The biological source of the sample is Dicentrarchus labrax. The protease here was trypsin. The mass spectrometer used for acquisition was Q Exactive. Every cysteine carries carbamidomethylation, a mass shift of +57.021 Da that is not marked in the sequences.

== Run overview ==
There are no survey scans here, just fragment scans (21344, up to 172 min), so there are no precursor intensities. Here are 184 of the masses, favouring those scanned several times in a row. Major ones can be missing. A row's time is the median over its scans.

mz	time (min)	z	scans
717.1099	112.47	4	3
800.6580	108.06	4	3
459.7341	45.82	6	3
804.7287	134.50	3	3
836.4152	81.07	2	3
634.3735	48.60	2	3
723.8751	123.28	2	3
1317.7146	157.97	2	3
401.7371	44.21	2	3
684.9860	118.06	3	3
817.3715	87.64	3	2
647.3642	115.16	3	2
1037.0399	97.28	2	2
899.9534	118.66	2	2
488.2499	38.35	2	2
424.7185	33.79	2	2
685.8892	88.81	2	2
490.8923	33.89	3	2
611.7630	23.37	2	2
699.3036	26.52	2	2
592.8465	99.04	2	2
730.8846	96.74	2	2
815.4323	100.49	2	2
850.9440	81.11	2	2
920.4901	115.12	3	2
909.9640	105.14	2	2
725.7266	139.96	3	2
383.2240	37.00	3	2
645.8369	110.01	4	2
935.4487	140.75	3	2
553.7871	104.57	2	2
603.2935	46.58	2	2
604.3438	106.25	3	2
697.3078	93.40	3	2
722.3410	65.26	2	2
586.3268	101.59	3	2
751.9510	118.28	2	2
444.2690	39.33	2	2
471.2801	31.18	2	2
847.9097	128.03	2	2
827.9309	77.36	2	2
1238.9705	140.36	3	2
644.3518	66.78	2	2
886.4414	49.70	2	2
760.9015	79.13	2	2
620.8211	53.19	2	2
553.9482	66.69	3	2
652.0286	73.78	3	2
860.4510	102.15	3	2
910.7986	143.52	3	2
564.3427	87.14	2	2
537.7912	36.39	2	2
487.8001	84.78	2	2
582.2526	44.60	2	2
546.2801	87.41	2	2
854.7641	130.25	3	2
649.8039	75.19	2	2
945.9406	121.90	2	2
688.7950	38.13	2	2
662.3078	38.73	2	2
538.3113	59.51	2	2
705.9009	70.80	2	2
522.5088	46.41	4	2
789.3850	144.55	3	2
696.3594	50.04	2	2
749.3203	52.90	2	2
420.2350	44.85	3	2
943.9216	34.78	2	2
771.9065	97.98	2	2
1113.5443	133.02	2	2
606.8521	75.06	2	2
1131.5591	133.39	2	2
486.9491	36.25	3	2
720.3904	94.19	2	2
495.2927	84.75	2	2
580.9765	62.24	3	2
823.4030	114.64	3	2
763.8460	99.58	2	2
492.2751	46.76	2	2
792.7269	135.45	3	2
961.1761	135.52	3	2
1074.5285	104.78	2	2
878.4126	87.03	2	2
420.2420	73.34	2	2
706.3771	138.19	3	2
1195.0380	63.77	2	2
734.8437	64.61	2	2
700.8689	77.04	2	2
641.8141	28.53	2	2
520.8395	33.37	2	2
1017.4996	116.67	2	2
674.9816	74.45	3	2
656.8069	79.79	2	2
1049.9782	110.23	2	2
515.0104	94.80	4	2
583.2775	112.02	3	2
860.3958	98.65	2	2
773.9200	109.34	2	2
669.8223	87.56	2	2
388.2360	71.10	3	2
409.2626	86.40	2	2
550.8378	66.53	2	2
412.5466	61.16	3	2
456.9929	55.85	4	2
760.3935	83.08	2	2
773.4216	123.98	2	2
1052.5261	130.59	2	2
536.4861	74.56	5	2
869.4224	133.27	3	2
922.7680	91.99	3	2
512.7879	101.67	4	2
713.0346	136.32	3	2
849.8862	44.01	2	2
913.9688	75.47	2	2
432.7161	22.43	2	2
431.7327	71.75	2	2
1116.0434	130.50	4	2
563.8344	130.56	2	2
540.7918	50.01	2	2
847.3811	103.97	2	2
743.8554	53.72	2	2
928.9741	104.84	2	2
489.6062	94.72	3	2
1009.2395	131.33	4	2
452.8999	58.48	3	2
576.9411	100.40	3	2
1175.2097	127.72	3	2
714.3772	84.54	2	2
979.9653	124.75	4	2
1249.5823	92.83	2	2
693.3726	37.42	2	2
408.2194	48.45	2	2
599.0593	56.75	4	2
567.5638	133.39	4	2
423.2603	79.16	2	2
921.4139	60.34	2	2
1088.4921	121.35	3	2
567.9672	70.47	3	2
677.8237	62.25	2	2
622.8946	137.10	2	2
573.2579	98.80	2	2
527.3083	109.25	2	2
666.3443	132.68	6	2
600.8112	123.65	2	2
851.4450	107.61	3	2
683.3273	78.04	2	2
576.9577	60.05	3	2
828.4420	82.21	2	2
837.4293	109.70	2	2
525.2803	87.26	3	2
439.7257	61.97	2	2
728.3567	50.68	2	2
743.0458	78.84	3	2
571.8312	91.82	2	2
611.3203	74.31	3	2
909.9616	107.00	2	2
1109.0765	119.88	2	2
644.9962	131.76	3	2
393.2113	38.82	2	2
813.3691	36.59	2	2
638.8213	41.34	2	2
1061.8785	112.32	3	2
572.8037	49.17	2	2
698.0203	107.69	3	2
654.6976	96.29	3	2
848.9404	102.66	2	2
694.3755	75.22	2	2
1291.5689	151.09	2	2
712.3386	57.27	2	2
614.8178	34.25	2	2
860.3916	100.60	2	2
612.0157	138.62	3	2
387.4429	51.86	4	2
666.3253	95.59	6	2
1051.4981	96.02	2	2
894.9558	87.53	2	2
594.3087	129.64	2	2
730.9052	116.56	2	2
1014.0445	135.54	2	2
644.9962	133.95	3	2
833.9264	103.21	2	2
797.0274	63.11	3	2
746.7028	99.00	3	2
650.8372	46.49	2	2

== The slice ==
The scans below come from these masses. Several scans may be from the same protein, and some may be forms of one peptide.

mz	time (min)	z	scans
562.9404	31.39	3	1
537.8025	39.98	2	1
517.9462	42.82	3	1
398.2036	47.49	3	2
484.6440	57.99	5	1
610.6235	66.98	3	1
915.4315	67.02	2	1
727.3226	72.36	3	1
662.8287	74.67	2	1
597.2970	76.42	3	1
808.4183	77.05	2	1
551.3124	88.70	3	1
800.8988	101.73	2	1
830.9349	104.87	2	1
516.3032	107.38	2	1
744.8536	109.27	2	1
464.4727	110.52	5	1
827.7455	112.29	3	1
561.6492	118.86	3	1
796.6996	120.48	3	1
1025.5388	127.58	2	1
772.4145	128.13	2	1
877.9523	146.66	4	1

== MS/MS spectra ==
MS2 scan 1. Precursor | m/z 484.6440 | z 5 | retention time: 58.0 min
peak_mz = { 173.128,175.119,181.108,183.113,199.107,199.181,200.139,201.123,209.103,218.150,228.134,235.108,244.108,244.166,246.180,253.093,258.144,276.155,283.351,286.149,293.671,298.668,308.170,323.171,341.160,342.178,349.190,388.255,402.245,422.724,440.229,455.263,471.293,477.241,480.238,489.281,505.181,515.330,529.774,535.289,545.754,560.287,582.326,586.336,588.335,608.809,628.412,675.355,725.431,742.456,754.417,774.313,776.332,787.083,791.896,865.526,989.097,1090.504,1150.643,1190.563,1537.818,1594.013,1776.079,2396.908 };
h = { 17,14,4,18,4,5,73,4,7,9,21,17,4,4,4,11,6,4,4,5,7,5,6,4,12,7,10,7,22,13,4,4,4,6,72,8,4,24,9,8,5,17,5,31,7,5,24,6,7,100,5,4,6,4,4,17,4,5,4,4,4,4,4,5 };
Putative peptide: RRGPETFDVTGLHDHDPGWVK
Match confidence: 99%
Competing matches: none close
Marked peaks: 246.180 -> y2; 258.144 -> internal VTG; 293.671 -> y5(2+); 298.668 -> b5(2+); 308.170 -> internal GLH; 341.160 -> internal PGW; 342.178 -> y6-18(2+); 349.190 -> b6(2+); 422.724 -> b7(2+); 440.229 -> internal PGWV; 480.238 -> b8(2+); 489.281 -> y4; 505.181 -> internal HDHD; 529.774 -> b9(2+); 545.754 -> y9(2+); 586.336 -> y5; 608.809 -> b11(2+); 1090.504 -> y9
Another precursor seems to contribute: NINLIVQR/2 at m/z 485.30, with 175.119 -> y1; 228.134 -> b2; 402.245 -> y3; 455.263 -> b4; 515.330 -> y4; 628.412 -> y5; 742.456 -> y6

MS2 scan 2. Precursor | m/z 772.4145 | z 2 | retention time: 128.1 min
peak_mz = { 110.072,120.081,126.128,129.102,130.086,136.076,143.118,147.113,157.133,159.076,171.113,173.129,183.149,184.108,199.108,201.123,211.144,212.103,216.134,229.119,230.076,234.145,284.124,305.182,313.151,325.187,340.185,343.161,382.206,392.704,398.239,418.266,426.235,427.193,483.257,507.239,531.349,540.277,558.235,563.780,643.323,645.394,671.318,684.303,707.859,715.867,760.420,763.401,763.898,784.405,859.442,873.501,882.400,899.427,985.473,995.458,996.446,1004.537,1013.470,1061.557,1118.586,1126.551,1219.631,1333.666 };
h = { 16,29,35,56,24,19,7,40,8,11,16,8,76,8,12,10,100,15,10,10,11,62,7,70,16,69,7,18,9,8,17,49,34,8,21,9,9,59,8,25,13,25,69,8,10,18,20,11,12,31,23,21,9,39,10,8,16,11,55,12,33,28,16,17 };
Putative peptide: no confident match

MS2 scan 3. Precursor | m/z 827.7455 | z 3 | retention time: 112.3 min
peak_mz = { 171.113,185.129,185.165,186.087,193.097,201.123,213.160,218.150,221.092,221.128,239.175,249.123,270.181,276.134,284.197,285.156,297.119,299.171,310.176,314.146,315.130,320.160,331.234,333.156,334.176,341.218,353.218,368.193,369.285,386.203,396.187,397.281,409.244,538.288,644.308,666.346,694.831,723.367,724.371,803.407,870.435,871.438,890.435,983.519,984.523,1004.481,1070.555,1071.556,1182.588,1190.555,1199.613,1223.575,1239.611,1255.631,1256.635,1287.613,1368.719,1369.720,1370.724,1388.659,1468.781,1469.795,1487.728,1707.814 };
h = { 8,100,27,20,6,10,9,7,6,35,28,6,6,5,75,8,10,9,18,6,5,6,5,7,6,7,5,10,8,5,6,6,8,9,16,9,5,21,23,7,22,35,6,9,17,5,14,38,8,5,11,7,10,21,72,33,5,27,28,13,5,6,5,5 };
Putative peptide: TFQGQVLGYVTPWNSHGYDIAK
Match confidence: 99%
Competing matches: none close
Marked peaks: 201.123 -> y2-17; 218.150 -> y2; 221.128 -> a2; 249.123 -> b2; 331.234 -> y3; 644.308 -> y11(2+); 666.346 -> y6; 694.831 -> y12(2+); 803.407 -> y7; 890.435 -> y8; 1004.481 -> y9; 1190.555 -> y10; 1287.613 -> y11; 1388.659 -> y12; 1487.728 -> y13; 1707.814 -> y15
Another precursor seems to contribute: IAVIGQSLFGQEVYK/2 at m/z 826.46, with 185.129 -> b2; 284.197 -> b3; 310.176 -> y2; 397.281 -> b4; 409.244 -> y3; 538.288 -> y4; 723.367 -> y6; 870.435 -> y7; 983.519 -> y8; 1070.555 -> y9; 1255.631 -> y11; 1368.719 -> y12

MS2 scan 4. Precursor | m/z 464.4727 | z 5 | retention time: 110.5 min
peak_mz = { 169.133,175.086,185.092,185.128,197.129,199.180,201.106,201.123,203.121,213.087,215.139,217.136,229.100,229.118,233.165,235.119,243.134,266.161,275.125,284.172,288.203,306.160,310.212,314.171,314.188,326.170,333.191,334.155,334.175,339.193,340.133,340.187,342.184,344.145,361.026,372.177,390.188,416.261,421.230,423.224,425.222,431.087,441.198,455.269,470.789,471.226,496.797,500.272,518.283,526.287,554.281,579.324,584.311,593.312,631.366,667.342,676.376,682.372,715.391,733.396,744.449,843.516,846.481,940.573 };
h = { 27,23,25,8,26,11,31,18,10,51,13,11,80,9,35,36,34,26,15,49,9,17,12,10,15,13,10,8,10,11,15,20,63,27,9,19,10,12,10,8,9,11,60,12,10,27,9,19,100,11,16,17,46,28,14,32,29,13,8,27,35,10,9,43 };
Putative peptide: IEPMILPDLDLKPVLIPHHK
Match confidence: 99%
Competing matches: none close
Marked peaks: 215.139 -> a2; 243.134 -> b2; 266.161 -> y2-18; 284.172 -> y2; 310.212 -> internal PVL; 326.170 -> internal LPD; 340.187 -> b3; 342.184 -> internal PMI; 344.145 -> internal DLD; 372.177 -> internal PHH; 421.230 -> y3; 441.198 -> internal PDLD; 455.269 -> internal PMIL; 470.789 -> y8(2+); 471.226 -> b4; 500.272 -> y4-18; 518.283 -> y4; 554.281 -> internal PDLDL; 584.311 -> b5; 631.366 -> y5; 682.372 -> internal PDLDLK; 744.449 -> y6; 843.516 -> y7; 940.573 -> y8

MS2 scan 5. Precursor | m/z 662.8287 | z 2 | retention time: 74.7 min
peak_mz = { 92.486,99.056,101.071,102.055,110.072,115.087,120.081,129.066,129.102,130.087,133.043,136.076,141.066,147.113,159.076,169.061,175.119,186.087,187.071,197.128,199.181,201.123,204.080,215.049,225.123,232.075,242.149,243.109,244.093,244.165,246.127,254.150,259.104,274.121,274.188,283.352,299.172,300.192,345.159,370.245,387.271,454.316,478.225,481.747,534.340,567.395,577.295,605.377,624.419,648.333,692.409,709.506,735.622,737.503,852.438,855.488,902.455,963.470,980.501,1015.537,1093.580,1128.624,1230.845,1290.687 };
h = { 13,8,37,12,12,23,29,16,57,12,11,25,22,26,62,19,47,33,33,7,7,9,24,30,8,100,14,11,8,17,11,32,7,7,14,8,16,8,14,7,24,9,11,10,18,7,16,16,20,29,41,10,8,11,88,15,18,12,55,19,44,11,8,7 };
Putative peptide: ACLQCSAFLVR
Match confidence: 99%
Competing matches: none close
Marked peaks: 101.071 -> imm(Q); 120.081 -> imm(F); 133.043 -> imm(C(cam)); 175.119 -> y1; 204.080 -> a2; 232.075 -> b2; 274.188 -> y2; 345.159 -> b3; 370.245 -> y3-17; 387.271 -> y3; 481.747 -> y8-18(2+); 534.340 -> y4; 605.377 -> y5; 692.409 -> y6; 852.438 -> y7; 963.470 -> y8-17; 980.501 -> y8; 1093.580 -> y9

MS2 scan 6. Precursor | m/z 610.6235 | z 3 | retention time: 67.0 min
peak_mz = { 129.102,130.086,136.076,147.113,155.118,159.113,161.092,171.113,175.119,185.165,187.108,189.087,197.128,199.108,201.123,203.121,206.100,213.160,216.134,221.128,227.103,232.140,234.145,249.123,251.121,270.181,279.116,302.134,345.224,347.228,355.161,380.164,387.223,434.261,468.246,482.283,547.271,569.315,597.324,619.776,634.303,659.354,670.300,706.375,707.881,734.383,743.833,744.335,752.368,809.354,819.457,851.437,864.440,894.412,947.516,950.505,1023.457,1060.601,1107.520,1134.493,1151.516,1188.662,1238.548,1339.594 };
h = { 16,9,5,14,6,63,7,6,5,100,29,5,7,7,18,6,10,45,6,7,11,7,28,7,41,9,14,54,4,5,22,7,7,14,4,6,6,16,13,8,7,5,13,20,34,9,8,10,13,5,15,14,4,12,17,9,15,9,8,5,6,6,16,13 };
Putative peptide: LVMFTSQECHYSISK
Match confidence: 99%
Competing matches: none close
Marked peaks: 129.102 -> y1-18; 130.086 -> y1-17; 136.076 -> imm(Y); 147.113 -> y1; 185.165 -> a2; 213.160 -> b2; 216.134 -> y2-18; 234.145 -> y2; 347.228 -> y3; 380.164 -> internal MFT; 434.261 -> y4; 597.324 -> y5; 619.776 -> y10(2+); 670.300 -> y11(2+); 734.383 -> y6; 743.833 -> y12(2+); 744.335 -> y12(2+) iso1; 809.354 -> y13(2+); 894.412 -> y7; 1023.457 -> y8; 1134.493 -> y9-17; 1151.516 -> y9; 1238.548 -> y10; 1339.594 -> y11

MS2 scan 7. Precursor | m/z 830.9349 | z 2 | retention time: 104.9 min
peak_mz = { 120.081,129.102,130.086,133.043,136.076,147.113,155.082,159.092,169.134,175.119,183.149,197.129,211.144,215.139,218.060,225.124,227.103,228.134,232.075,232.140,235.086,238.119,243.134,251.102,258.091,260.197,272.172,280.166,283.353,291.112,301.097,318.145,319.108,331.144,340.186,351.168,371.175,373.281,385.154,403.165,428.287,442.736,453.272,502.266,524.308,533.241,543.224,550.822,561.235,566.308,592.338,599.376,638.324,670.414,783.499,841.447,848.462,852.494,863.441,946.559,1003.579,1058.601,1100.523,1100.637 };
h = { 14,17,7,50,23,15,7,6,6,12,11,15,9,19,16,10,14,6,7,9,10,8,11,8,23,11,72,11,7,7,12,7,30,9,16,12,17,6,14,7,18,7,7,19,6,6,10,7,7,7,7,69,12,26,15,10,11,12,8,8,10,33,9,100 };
Putative peptide: ELCGTPGYLAPEILK
Match confidence: 99%
Competing matches: none close
Marked peaks: 129.102 -> y1-18; 130.086 -> y1-17; 133.043 -> imm(C(cam)); 136.076 -> imm(Y); 147.113 -> y1; 215.139 -> a2; 225.124 -> b2-18; 243.134 -> b2; 260.197 -> y2; 301.097 -> internal CGT-18; 318.145 -> internal PGY; 319.108 -> internal CGT; 331.144 -> internal LCG; 340.186 -> internal PEI; 373.281 -> y3; 385.154 -> b3-18; 403.165 -> b3; 453.272 -> internal PEIL; 502.266 -> internal PGYLA; 533.241 -> a5; 543.224 -> b5-18; 550.822 -> y10(2+); 561.235 -> b5; 592.338 -> y11-18(2+); 599.376 -> y5; 670.414 -> y6; 783.499 -> y7; 946.559 -> y8; 1003.579 -> y9; 1100.637 -> y10

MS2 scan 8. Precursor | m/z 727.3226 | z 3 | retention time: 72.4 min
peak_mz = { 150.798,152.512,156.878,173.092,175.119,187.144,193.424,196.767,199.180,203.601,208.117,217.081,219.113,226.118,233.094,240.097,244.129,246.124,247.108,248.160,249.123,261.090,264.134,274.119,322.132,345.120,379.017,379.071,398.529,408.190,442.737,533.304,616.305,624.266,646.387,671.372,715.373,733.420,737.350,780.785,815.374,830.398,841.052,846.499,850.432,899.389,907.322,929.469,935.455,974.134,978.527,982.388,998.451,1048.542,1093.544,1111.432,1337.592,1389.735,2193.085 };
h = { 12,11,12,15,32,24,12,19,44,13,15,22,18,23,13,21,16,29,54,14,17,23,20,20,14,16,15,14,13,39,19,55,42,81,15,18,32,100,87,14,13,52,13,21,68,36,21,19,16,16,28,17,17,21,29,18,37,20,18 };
Putative peptide: QYMEEENYDKIISECTK
Match confidence: 90%
Competing matches: none close
Marked peaks: 248.160 -> y2; 264.134 -> a2; 274.119 -> b2-18; 408.190 -> y3; 624.266 -> y5; 737.350 -> y6; 850.432 -> y7; 907.322 -> b7-17; 978.527 -> y8; 1093.544 -> y9

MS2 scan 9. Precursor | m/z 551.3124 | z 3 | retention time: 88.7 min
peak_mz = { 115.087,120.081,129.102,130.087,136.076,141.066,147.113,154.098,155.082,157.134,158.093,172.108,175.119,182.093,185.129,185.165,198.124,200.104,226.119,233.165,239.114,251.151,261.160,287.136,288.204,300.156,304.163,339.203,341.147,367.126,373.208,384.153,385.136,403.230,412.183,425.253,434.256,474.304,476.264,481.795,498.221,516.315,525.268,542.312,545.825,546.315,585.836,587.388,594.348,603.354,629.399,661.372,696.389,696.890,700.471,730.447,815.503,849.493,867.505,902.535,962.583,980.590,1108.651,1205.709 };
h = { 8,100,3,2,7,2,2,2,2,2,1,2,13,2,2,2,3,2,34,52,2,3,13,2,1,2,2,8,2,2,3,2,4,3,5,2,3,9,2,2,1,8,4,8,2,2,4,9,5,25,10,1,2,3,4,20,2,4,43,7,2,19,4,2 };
Putative peptide: not identified

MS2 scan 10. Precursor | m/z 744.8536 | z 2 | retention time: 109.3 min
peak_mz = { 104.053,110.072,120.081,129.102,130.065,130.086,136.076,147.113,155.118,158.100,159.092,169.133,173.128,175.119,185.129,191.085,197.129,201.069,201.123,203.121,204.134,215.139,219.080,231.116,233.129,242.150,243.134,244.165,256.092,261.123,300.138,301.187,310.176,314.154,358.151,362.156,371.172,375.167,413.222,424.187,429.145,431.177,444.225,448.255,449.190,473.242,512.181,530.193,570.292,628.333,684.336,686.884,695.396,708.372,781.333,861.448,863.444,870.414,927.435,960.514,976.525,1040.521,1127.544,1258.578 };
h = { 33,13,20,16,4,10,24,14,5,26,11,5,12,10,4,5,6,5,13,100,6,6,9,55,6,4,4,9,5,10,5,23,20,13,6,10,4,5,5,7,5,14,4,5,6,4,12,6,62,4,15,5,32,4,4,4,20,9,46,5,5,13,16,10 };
Putative peptide: MVMSIGWNPYYK
Match confidence: 99%
Competing matches: none close
Marked peaks: 104.053 -> imm(M); 129.102 -> y1-18; 130.086 -> y1-17; 136.076 -> imm(Y); 147.113 -> y1; 159.092 -> imm(W); 173.128 -> internal SI-28; 191.085 -> internal MS-28; 201.069 -> internal MS-18; 201.123 -> internal SI; 203.121 -> a2; 219.080 -> internal MS; 231.116 -> b2; 233.129 -> internal PY-28; 261.123 -> internal PY; 310.176 -> y2; 358.151 -> internal GWN; 362.156 -> b3; 375.167 -> internal NPY; 424.187 -> internal PYY; 431.177 -> b4-18; 444.225 -> internal SIGW; 449.190 -> b4; 473.242 -> y3; 570.292 -> y4; 684.336 -> y5; 870.414 -> y6; 927.435 -> y7; 1040.521 -> y8; 1127.544 -> y9

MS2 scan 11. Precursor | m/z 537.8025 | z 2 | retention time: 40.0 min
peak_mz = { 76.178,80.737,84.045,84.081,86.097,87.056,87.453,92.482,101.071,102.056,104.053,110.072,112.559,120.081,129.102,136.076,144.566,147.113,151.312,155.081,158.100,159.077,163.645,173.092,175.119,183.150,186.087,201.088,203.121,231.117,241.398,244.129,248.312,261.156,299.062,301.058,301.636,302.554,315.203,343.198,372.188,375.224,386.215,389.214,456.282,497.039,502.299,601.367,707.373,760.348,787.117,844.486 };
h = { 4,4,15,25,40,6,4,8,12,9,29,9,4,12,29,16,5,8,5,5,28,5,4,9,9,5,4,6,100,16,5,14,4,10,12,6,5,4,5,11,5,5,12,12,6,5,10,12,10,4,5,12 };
Putative peptide: MVSGVVIQGGK
Match confidence: 99%
Competing matches: none close
Marked peaks: 84.045 -> imm(Q-17); 84.081 -> imm(K-17); 86.097 -> imm(L/I); 101.071 -> imm(Q); 104.053 -> imm(M); 129.102 -> y1-18; 147.113 -> y1; 186.087 -> internal QG; 203.121 -> a2; 231.117 -> b2; 244.129 -> y3-17; 261.156 -> y3; 343.198 -> internal VSGV; 372.188 -> y4-17; 389.214 -> y4; 502.299 -> y5; 601.367 -> y6; 844.486 -> y9

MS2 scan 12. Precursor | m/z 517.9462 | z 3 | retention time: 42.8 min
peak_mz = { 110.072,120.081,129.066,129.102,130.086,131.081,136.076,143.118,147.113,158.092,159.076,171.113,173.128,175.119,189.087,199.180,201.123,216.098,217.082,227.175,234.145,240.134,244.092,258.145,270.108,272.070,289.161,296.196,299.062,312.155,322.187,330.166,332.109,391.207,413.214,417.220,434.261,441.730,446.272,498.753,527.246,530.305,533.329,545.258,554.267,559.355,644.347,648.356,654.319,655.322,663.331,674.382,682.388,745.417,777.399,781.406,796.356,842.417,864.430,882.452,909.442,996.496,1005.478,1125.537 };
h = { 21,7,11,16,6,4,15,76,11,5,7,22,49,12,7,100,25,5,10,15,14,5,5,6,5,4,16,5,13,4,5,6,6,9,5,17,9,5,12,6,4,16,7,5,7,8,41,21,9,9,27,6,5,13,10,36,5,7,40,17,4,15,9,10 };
Putative peptide: not identified
A peptide near this m/z would explain some peaks: ASGETVYCGLVHEK/3 at m/z 517.25, with 147.113 -> y1; 159.076 -> b2; 216.098 -> b3; 413.214 -> y3; 545.258 -> b6; 682.388 -> y6; 842.417 -> y7; 1005.478 -> y8

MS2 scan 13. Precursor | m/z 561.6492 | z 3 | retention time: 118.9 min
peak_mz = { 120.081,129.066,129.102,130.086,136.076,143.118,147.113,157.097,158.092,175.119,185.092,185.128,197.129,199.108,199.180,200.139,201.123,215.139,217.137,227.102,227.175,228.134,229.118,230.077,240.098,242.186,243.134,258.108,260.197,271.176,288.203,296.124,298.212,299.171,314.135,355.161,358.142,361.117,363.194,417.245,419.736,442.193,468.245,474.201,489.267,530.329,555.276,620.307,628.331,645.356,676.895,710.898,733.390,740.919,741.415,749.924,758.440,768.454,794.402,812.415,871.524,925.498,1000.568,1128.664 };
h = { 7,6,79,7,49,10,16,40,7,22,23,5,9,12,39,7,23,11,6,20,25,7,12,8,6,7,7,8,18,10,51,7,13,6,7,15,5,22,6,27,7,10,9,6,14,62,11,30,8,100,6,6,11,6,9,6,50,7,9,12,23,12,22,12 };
Putative peptide: SPEQLKELLDLELR
Match confidence: 99%
Competing matches: none close
Marked peaks: 157.097 -> a2; 158.092 -> y1-17; 175.119 -> y1; 185.092 -> b2; 199.108 -> internal PE-28; 199.180 -> internal LL-28; 201.123 -> internal LD-28; 215.139 -> internal EL-28; 227.102 -> internal PE; 227.175 -> internal LL; 229.118 -> internal LD; 240.098 -> internal EQ-18; 242.186 -> internal LK; 243.134 -> internal EL; 258.108 -> internal EQ; 271.176 -> y2-17; 288.203 -> y2; 296.124 -> b3-18; 314.135 -> b3; 355.161 -> internal PEQ; 417.245 -> y3; 442.193 -> b4; 468.245 -> internal PEQL; 530.329 -> y4; 555.276 -> b5; 628.331 -> y5-17; 645.356 -> y5; 676.895 -> y11-17(2+); 740.919 -> y12-18(2+); 741.415 -> y6-17; 749.924 -> y12(2+); 758.440 -> y6; 794.402 -> b7-18; 812.415 -> b7; 871.524 -> y7; 925.498 -> b8; 1000.568 -> y8; 1128.664 -> y9

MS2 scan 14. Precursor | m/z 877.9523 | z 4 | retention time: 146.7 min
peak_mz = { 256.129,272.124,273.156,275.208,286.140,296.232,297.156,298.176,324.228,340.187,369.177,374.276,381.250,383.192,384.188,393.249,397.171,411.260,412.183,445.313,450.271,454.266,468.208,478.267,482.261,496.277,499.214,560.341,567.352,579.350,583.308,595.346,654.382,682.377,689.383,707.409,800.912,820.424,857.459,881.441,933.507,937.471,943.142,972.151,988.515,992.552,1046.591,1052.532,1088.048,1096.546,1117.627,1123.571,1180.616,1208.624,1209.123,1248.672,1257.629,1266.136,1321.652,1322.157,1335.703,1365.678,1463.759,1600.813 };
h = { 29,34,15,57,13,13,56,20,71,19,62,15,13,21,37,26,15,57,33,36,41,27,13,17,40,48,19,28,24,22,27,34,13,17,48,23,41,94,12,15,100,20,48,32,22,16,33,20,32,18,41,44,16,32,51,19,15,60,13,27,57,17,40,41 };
Putative peptide: GDVPLISPAQN(deam)GLAAENFIHQSMAIIMEDAVKK
Match confidence: 95%
Competing matches: none close
Marked peaks: 256.129 -> internal SPA; 272.124 -> b3; 275.208 -> y2; 286.140 -> internal N(deam)GL; 297.156 -> internal PAQ; 298.176 -> internal ISP; 324.228 -> internal PLI; 369.177 -> b4; 374.276 -> y3; 384.188 -> internal SPAQ; 411.260 -> internal PLIS; 412.183 -> internal PAQN(deam); 445.313 -> y4; 454.266 -> a5; 482.261 -> b5; 560.341 -> y5; 567.352 -> a6; 579.350 -> internal PLISPA; 595.346 -> b6; 654.382 -> a7; 682.377 -> b7; 689.383 -> y6; 800.912 -> y14(2+); 820.424 -> y7; 857.459 -> y15(2+); 933.507 -> y8; 943.142 -> y26(3+); 972.151 -> y27(3+); 1046.591 -> y9; 1052.532 -> y18(2+); 1088.048 -> y19(2+); 1117.627 -> y10; 1123.571 -> y20(2+); 1208.624 -> y22(2+); 1209.123 -> y22(2+) iso1; 1248.672 -> y11; 1257.629 -> y23-17(2+); 1266.136 -> y23(2+); 1321.652 -> y24-17(2+); 1322.157 -> y24-17(2+) iso1; 1335.703 -> y12; 1365.678 -> y25(2+); 1463.759 -> y13; 1600.813 -> y14

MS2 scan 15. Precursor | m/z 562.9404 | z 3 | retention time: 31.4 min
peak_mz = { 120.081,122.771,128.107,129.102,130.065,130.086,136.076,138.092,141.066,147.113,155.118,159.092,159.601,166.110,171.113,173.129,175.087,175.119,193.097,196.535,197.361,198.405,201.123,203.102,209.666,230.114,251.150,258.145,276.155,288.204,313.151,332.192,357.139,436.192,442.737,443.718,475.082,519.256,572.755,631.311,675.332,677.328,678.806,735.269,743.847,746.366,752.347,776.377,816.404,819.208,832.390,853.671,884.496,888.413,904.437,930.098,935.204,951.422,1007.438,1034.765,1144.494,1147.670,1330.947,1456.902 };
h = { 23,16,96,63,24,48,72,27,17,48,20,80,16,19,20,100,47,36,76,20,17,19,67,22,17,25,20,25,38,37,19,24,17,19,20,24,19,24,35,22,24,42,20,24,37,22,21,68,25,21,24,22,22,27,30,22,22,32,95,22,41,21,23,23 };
Putative peptide: VTTQLHGSADSAGWEK
Match confidence: 90%
Competing matches: none close
Marked peaks: 129.102 -> y1-18; 130.086 -> y1-17; 147.113 -> y1; 159.092 -> imm(W); 173.129 -> a2; 201.123 -> b2; 258.145 -> y2-18; 276.155 -> y2; 519.256 -> y4; 572.755 -> y11(2+); 677.328 -> y6; 743.847 -> y14(2+); 1007.438 -> y10; 1144.494 -> y11

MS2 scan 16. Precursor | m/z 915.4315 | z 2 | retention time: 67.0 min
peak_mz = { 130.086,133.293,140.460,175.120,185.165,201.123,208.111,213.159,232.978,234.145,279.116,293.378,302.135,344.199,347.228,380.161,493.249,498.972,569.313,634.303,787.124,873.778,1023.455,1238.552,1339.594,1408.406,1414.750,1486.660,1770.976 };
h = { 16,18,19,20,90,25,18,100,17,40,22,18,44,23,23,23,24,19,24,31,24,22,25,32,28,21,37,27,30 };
Same neutral mass as scan 6, at another charge and at about the same time. Recurring here: scan 6's b2, y2, y3, y8, y10 and y11.
Putative peptide: LVMFTSQECHYSISK
Match confidence: 99%
Competing matches: none close
Marked peaks: 130.086 -> y1-17; 185.165 -> a2; 201.123 -> internal SI; 213.159 -> b2; 234.145 -> y2; 279.116 -> internal MF; 344.199 -> b3; 347.228 -> y3; 380.161 -> internal MFT; 1023.455 -> y8; 1238.552 -> y10; 1339.594 -> y11; 1486.660 -> y12

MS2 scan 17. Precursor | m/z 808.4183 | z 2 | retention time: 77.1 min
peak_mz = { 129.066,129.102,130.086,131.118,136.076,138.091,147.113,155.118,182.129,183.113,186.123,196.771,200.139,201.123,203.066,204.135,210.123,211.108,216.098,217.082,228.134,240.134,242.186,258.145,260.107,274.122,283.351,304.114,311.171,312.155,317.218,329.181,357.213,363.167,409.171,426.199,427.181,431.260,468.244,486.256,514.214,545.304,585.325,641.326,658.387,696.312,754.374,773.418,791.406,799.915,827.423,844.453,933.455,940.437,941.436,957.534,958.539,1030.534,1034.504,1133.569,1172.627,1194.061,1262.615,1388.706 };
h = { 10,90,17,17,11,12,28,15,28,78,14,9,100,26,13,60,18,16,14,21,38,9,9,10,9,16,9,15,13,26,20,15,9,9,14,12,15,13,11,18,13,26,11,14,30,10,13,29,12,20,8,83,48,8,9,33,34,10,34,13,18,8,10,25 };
Putative peptide: QVTDSQLADLNNIGK
Match confidence: 99%
Competing matches: none close
Marked peaks: 129.102 -> y1-18; 130.086 -> y1-17; 147.113 -> y1; 183.113 -> internal VT-18; 186.123 -> y2-18; 200.139 -> a2; 201.123 -> internal VT; 203.066 -> internal DS; 204.135 -> y2; 210.123 -> b2-18; 211.108 -> b2-17; 216.098 -> internal SQ; 217.082 -> internal TD; 228.134 -> b2; 304.114 -> internal TDS; 311.171 -> b3-18; 312.155 -> b3-17; 317.218 -> y3; 329.181 -> b3; 426.199 -> b4-18; 427.181 -> b4-17; 431.260 -> y4; 514.214 -> b5-17; 545.304 -> y5; 658.387 -> y6; 754.374 -> b7-18; 773.418 -> y7; 827.423 -> y8-17; 844.453 -> y8; 940.437 -> b9-18; 941.436 -> b9-18 iso1; 957.534 -> y9; 958.539 -> y9 iso1; 1172.627 -> y11; 1388.706 -> y13

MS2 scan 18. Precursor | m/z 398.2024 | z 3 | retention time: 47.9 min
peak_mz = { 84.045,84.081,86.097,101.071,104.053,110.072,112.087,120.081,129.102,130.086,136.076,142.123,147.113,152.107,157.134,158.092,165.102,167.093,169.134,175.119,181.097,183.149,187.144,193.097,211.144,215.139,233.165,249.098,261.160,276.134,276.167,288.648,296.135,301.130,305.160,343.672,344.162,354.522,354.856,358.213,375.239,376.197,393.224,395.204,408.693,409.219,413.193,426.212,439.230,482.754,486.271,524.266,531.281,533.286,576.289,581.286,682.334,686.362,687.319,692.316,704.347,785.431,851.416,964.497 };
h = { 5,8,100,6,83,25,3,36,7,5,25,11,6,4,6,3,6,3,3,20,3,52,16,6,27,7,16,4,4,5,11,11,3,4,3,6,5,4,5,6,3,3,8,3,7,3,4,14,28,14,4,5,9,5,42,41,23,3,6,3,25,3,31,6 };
Putative peptide: MPLFQHYTR
Match confidence: 99%
Competing matches: none close
Marked peaks: 84.045 -> imm(Q-17); 86.097 -> imm(L/I); 101.071 -> imm(Q); 104.053 -> imm(M); 110.072 -> imm(H); 112.087 -> imm(R-17); 120.081 -> imm(F); 136.076 -> imm(Y); 158.092 -> y1-17; 175.119 -> y1; 183.149 -> internal PL-28; 211.144 -> internal PL; 233.165 -> internal LF-28; 261.160 -> internal LF; 276.134 -> internal FQ; 276.167 -> y2; 288.648 -> y4(2+); 301.130 -> internal HY; 343.672 -> y5-18(2+); 344.162 -> y5-17(2+); 354.522 -> y8(3+); 354.856 -> y8(3+) iso1; 358.213 -> internal PLF; 413.193 -> internal FQH; 426.212 -> y6(2+); 439.230 -> y3; 482.754 -> y7(2+); 486.271 -> internal PLFQ; 531.281 -> y8(2+); 576.289 -> y4; 687.319 -> y5-17; 704.347 -> y5; 851.416 -> y6; 964.497 -> y7

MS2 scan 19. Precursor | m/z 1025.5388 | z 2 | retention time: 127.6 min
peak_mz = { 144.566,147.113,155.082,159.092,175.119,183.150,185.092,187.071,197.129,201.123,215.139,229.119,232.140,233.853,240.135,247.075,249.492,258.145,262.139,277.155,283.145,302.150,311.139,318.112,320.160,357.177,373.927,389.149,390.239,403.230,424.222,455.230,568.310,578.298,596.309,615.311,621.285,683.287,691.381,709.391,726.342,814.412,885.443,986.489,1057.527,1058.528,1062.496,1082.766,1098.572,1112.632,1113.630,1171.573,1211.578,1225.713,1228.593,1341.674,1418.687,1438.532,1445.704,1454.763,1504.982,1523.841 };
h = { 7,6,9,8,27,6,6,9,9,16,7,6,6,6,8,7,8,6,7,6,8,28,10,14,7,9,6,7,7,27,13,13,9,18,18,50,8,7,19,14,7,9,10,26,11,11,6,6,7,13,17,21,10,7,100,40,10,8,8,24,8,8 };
Putative peptide: ATFYLLIGNATAAQPDLDR
Match confidence: 99%
Competing matches: none close
Marked peaks: 155.082 -> b2-18; 175.119 -> y1; 201.123 -> internal DL-28; 229.119 -> internal DL; 277.155 -> internal YL; 283.145 -> internal FY-28; 302.150 -> b3-18; 311.139 -> internal FY; 320.160 -> b3; 390.239 -> internal YLL; 403.230 -> y3; 424.222 -> internal FYL; 568.310 -> a5; 578.298 -> b5-18; 596.309 -> b5; 615.311 -> y5; 691.381 -> b6-18; 709.391 -> b6; 726.342 -> y6-17; 814.412 -> y7; 885.443 -> y8; 986.489 -> y9; 1057.527 -> y10; 1058.528 -> y10 iso1; 1171.573 -> y11; 1228.593 -> y12; 1341.674 -> y13; 1454.763 -> y14

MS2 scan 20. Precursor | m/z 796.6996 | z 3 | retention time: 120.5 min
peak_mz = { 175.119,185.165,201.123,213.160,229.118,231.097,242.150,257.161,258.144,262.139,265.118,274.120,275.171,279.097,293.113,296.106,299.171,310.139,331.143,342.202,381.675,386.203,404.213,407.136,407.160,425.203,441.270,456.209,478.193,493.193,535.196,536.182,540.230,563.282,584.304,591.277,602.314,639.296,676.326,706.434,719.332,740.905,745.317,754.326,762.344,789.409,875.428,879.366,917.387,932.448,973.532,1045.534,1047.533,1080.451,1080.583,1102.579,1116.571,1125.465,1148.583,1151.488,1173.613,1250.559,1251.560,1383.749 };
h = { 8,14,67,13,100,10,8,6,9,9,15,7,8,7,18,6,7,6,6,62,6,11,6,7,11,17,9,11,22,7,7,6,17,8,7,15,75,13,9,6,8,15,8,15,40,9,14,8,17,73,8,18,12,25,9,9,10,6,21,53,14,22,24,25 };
Putative peptide: YENAIQCYTEAIGLCPTEQK
Match confidence: 99%
Competing matches: none close
Marked peaks: 242.150 -> internal AIG; 257.161 -> y2-18; 258.144 -> y2-17; 265.118 -> a2; 275.171 -> y2; 293.113 -> b2; 299.171 -> internal NAI; 331.143 -> internal GLC; 381.675 -> y6(2+); 386.203 -> y3-18; 404.213 -> y3; 407.160 -> b3; 456.209 -> internal PTEQ; 478.193 -> b4; 563.282 -> a5; 584.304 -> y5-18; 591.277 -> b5; 602.314 -> y5; 719.332 -> b6; 745.317 -> y6-17; 762.344 -> y6; 875.428 -> y7; 879.366 -> b7; 932.448 -> y8; 1045.534 -> y9; 1116.571 -> y10; 1125.465 -> b9-18

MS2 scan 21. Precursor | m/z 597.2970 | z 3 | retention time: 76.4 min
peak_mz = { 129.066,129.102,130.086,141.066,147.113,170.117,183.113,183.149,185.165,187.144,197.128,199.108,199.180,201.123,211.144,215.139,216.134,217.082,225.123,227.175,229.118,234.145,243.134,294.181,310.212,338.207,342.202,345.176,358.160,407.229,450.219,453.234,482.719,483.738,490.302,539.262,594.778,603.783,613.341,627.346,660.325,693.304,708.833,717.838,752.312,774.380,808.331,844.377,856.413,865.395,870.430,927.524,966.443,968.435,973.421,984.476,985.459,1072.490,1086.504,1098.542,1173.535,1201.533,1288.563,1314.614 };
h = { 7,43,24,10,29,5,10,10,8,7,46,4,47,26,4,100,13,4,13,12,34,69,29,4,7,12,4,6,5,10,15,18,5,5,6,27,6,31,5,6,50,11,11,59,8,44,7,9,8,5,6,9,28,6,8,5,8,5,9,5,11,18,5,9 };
Putative peptide: ELLDLELRDGGESESK
Match confidence: 99%
Competing matches: none close
Marked peaks: 129.102 -> y1-18; 130.086 -> y1-17; 147.113 -> y1; 199.180 -> internal LL-28; 201.123 -> internal LD-28; 215.139 -> a2; 216.134 -> y2-18; 217.082 -> internal ES; 225.123 -> b2-18; 227.175 -> internal LL; 229.118 -> internal LD; 234.145 -> y2; 243.134 -> b2; 338.207 -> b3-18; 342.202 -> internal LLD; 345.176 -> y3-18; 358.160 -> internal DLE; 450.219 -> y4; 453.234 -> b4-18; 482.719 -> y9(2+); 539.262 -> y10(2+); 594.778 -> y11-18(2+); 603.783 -> y11(2+); 660.325 -> y12(2+); 693.304 -> y7; 708.833 -> y13-18(2+); 717.838 -> y13(2+); 774.380 -> y14(2+); 808.331 -> y8

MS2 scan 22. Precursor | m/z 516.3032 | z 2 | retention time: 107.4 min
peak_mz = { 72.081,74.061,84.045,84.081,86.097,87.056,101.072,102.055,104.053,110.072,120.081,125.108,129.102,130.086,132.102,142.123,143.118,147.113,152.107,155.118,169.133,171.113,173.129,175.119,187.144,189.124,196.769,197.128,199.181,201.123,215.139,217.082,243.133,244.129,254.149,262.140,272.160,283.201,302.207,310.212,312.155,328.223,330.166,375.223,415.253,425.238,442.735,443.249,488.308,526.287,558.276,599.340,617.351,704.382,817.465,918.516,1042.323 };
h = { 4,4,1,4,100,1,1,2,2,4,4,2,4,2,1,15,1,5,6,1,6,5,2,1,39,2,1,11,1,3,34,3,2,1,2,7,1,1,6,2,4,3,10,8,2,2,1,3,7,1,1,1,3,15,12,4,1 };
Putative peptide: LTLSELLDK
Match confidence: 99%
Competing matches: none close
Marked peaks: 74.061 -> imm(T); 84.045 -> imm(E-18); 84.081 -> imm(K-17); 86.097 -> imm(L/I); 102.055 -> imm(E); 129.102 -> y1-18; 130.086 -> y1-17; 147.113 -> y1; 173.129 -> internal LS-28; 187.144 -> a2; 197.128 -> b2-18; 201.123 -> internal LS; 215.139 -> b2; 217.082 -> internal SE; 243.133 -> internal EL; 244.129 -> y2-18; 262.140 -> y2; 310.212 -> b3-18; 312.155 -> internal LSE-18; 328.223 -> b3; 330.166 -> internal LSE; 375.223 -> y3; 415.253 -> b4; 443.249 -> internal LSEL; 488.308 -> y4; 526.287 -> b5-18; 599.340 -> y5-18; 617.351 -> y5; 704.382 -> y6; 817.465 -> y7; 918.516 -> y8

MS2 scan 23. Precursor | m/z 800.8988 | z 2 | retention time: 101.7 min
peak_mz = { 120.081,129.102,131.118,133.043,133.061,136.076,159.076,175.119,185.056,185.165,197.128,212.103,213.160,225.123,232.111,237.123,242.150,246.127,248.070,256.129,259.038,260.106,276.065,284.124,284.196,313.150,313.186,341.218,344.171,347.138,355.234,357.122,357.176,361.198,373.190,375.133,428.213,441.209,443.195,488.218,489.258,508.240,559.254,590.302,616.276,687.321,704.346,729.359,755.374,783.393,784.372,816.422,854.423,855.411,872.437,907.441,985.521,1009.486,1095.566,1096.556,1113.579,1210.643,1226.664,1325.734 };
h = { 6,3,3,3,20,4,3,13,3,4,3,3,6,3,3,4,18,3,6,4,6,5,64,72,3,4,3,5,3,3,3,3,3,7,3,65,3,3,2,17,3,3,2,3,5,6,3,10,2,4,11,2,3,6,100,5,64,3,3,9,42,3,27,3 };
Putative peptide: DCVLQLAPNTQWR
Match confidence: 99%
Competing matches: none close
Marked peaks: 133.043 -> imm(C(cam)); 175.119 -> y1; 185.165 -> internal VL-28; 212.103 -> internal PN; 213.160 -> internal VL; 232.111 -> internal CV-28; 242.150 -> internal LQ; 248.070 -> a2; 260.106 -> internal CV; 276.065 -> b2; 313.150 -> internal PNT; 313.186 -> internal QLA; 341.218 -> internal VLQ; 344.171 -> y2-17; 347.138 -> a3; 355.234 -> internal LQL; 357.122 -> b3-18; 361.198 -> y2; 373.190 -> internal CVL; 375.133 -> b3; 428.213 -> y7-17(2+); 441.209 -> internal PNTQ; 488.218 -> b4; 489.258 -> y3; 590.302 -> y4; 616.276 -> b5; 687.321 -> y5-17; 704.346 -> y5; 729.359 -> b6; 783.393 -> y6-18; 784.372 -> y6-17; 854.423 -> y7-18; 855.411 -> y7-17; 872.437 -> y7; 985.521 -> y8; 1095.566 -> y9-18; 1096.556 -> y9-17; 1113.579 -> y9; 1226.664 -> y10; 1325.734 -> y11

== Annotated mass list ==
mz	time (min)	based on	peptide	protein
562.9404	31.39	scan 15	VTTQLHGSADSAGWEK	lap3
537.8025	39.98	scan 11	MVSGVVIQGGK	Neuropilin (A0A8C4HSJ4)
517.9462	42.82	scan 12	unknown	-
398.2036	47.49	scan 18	MPLFQHYTR	lap3
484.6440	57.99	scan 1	RRGPETFDVTGLHDHDPGWVK	chid1
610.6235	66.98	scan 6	LVMFTSQECHYSISK	Glutamate decarboxylase-like protein 1 (A0A8C4ERH6)
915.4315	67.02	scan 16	LVMFTSQECHYSISK	Glutamate decarboxylase-like protein 1 (A0A8C4ERH6)
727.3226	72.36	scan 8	QYMEEENYDKIISECTK	Mitochondrial import receptor subunit TOM70 (A0A8C4GQS6)
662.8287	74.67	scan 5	ACLQCSAFLVR	Glutamate decarboxylase-like protein 1 (A0A8C4ERH6)
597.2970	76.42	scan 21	ELLDLELRDGGESESK	Glutamate decarboxylase-like protein 1 (A0A8C4ERH6)
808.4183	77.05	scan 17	QVTDSQLADLNNIGK	lap3
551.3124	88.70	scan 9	unknown	-
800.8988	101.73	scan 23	DCVLQLAPNTQWR	chid1
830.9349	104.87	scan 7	ELCGTPGYLAPEILK	PHKG2
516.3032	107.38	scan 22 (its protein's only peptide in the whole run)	LTLSELLDK	rcn3 (rests on one peptide)
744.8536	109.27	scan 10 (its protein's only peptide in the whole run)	MVMSIGWNPYYK	rfk (rests on one peptide)
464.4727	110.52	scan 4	IEPMILPDLDLKPVLIPHHK	sec23ip
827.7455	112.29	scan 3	TFQGQVLGYVTPWNSHGYDIAK	chid1
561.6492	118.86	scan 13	SPEQLKELLDLELR	Glutamate decarboxylase-like protein 1 (A0A8C4ERH6)
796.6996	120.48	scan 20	YENAIQCYTEAIGLCPTEQK	Mitochondrial import receptor subunit TOM70 (A0A8C4GQS6)
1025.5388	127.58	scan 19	ATFYLLIGNATAAQPDLDR	Mitochondrial import receptor subunit TOM70 (A0A8C4GQS6)
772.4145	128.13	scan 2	unknown	-
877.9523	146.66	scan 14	GDVPLISPAQN(deam)GLAAENFIHQSMAIIMEDAVKK	Glutamate decarboxylase-like protein 1 (A0A8C4ERH6)

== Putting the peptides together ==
- Scans 1, 3 and 23: 3 peptides of Chitinase domain-containing protein 1 (chid1, A0A8C4EY49). These scans cover residues 72-93, 111-131 and 275-287 of its 386 residues.
- Scans 5, 6, 13, 14, 16 and 21: 5 peptides of Glutamate decarboxylase-like protein 1 (LOC127367357, A0A8C4ERH6). These scans cover residues 6-38, 51-72, 186-200 and 313-323 of its 497 residues.
- Scans 8, 19 and 20: 3 peptides of Mitochondrial import receptor subunit TOM70 (A0A8C4GQS6). These scans cover residues 99-118, 272-288 and 305-323 of its 577 residues.
- Scans 15, 17 and 18: 3 peptides of Cytosol aminopeptidase (lap3, A0A8P4GE50). These scans cover residues 172-187 and 431-454 of its 518 residues.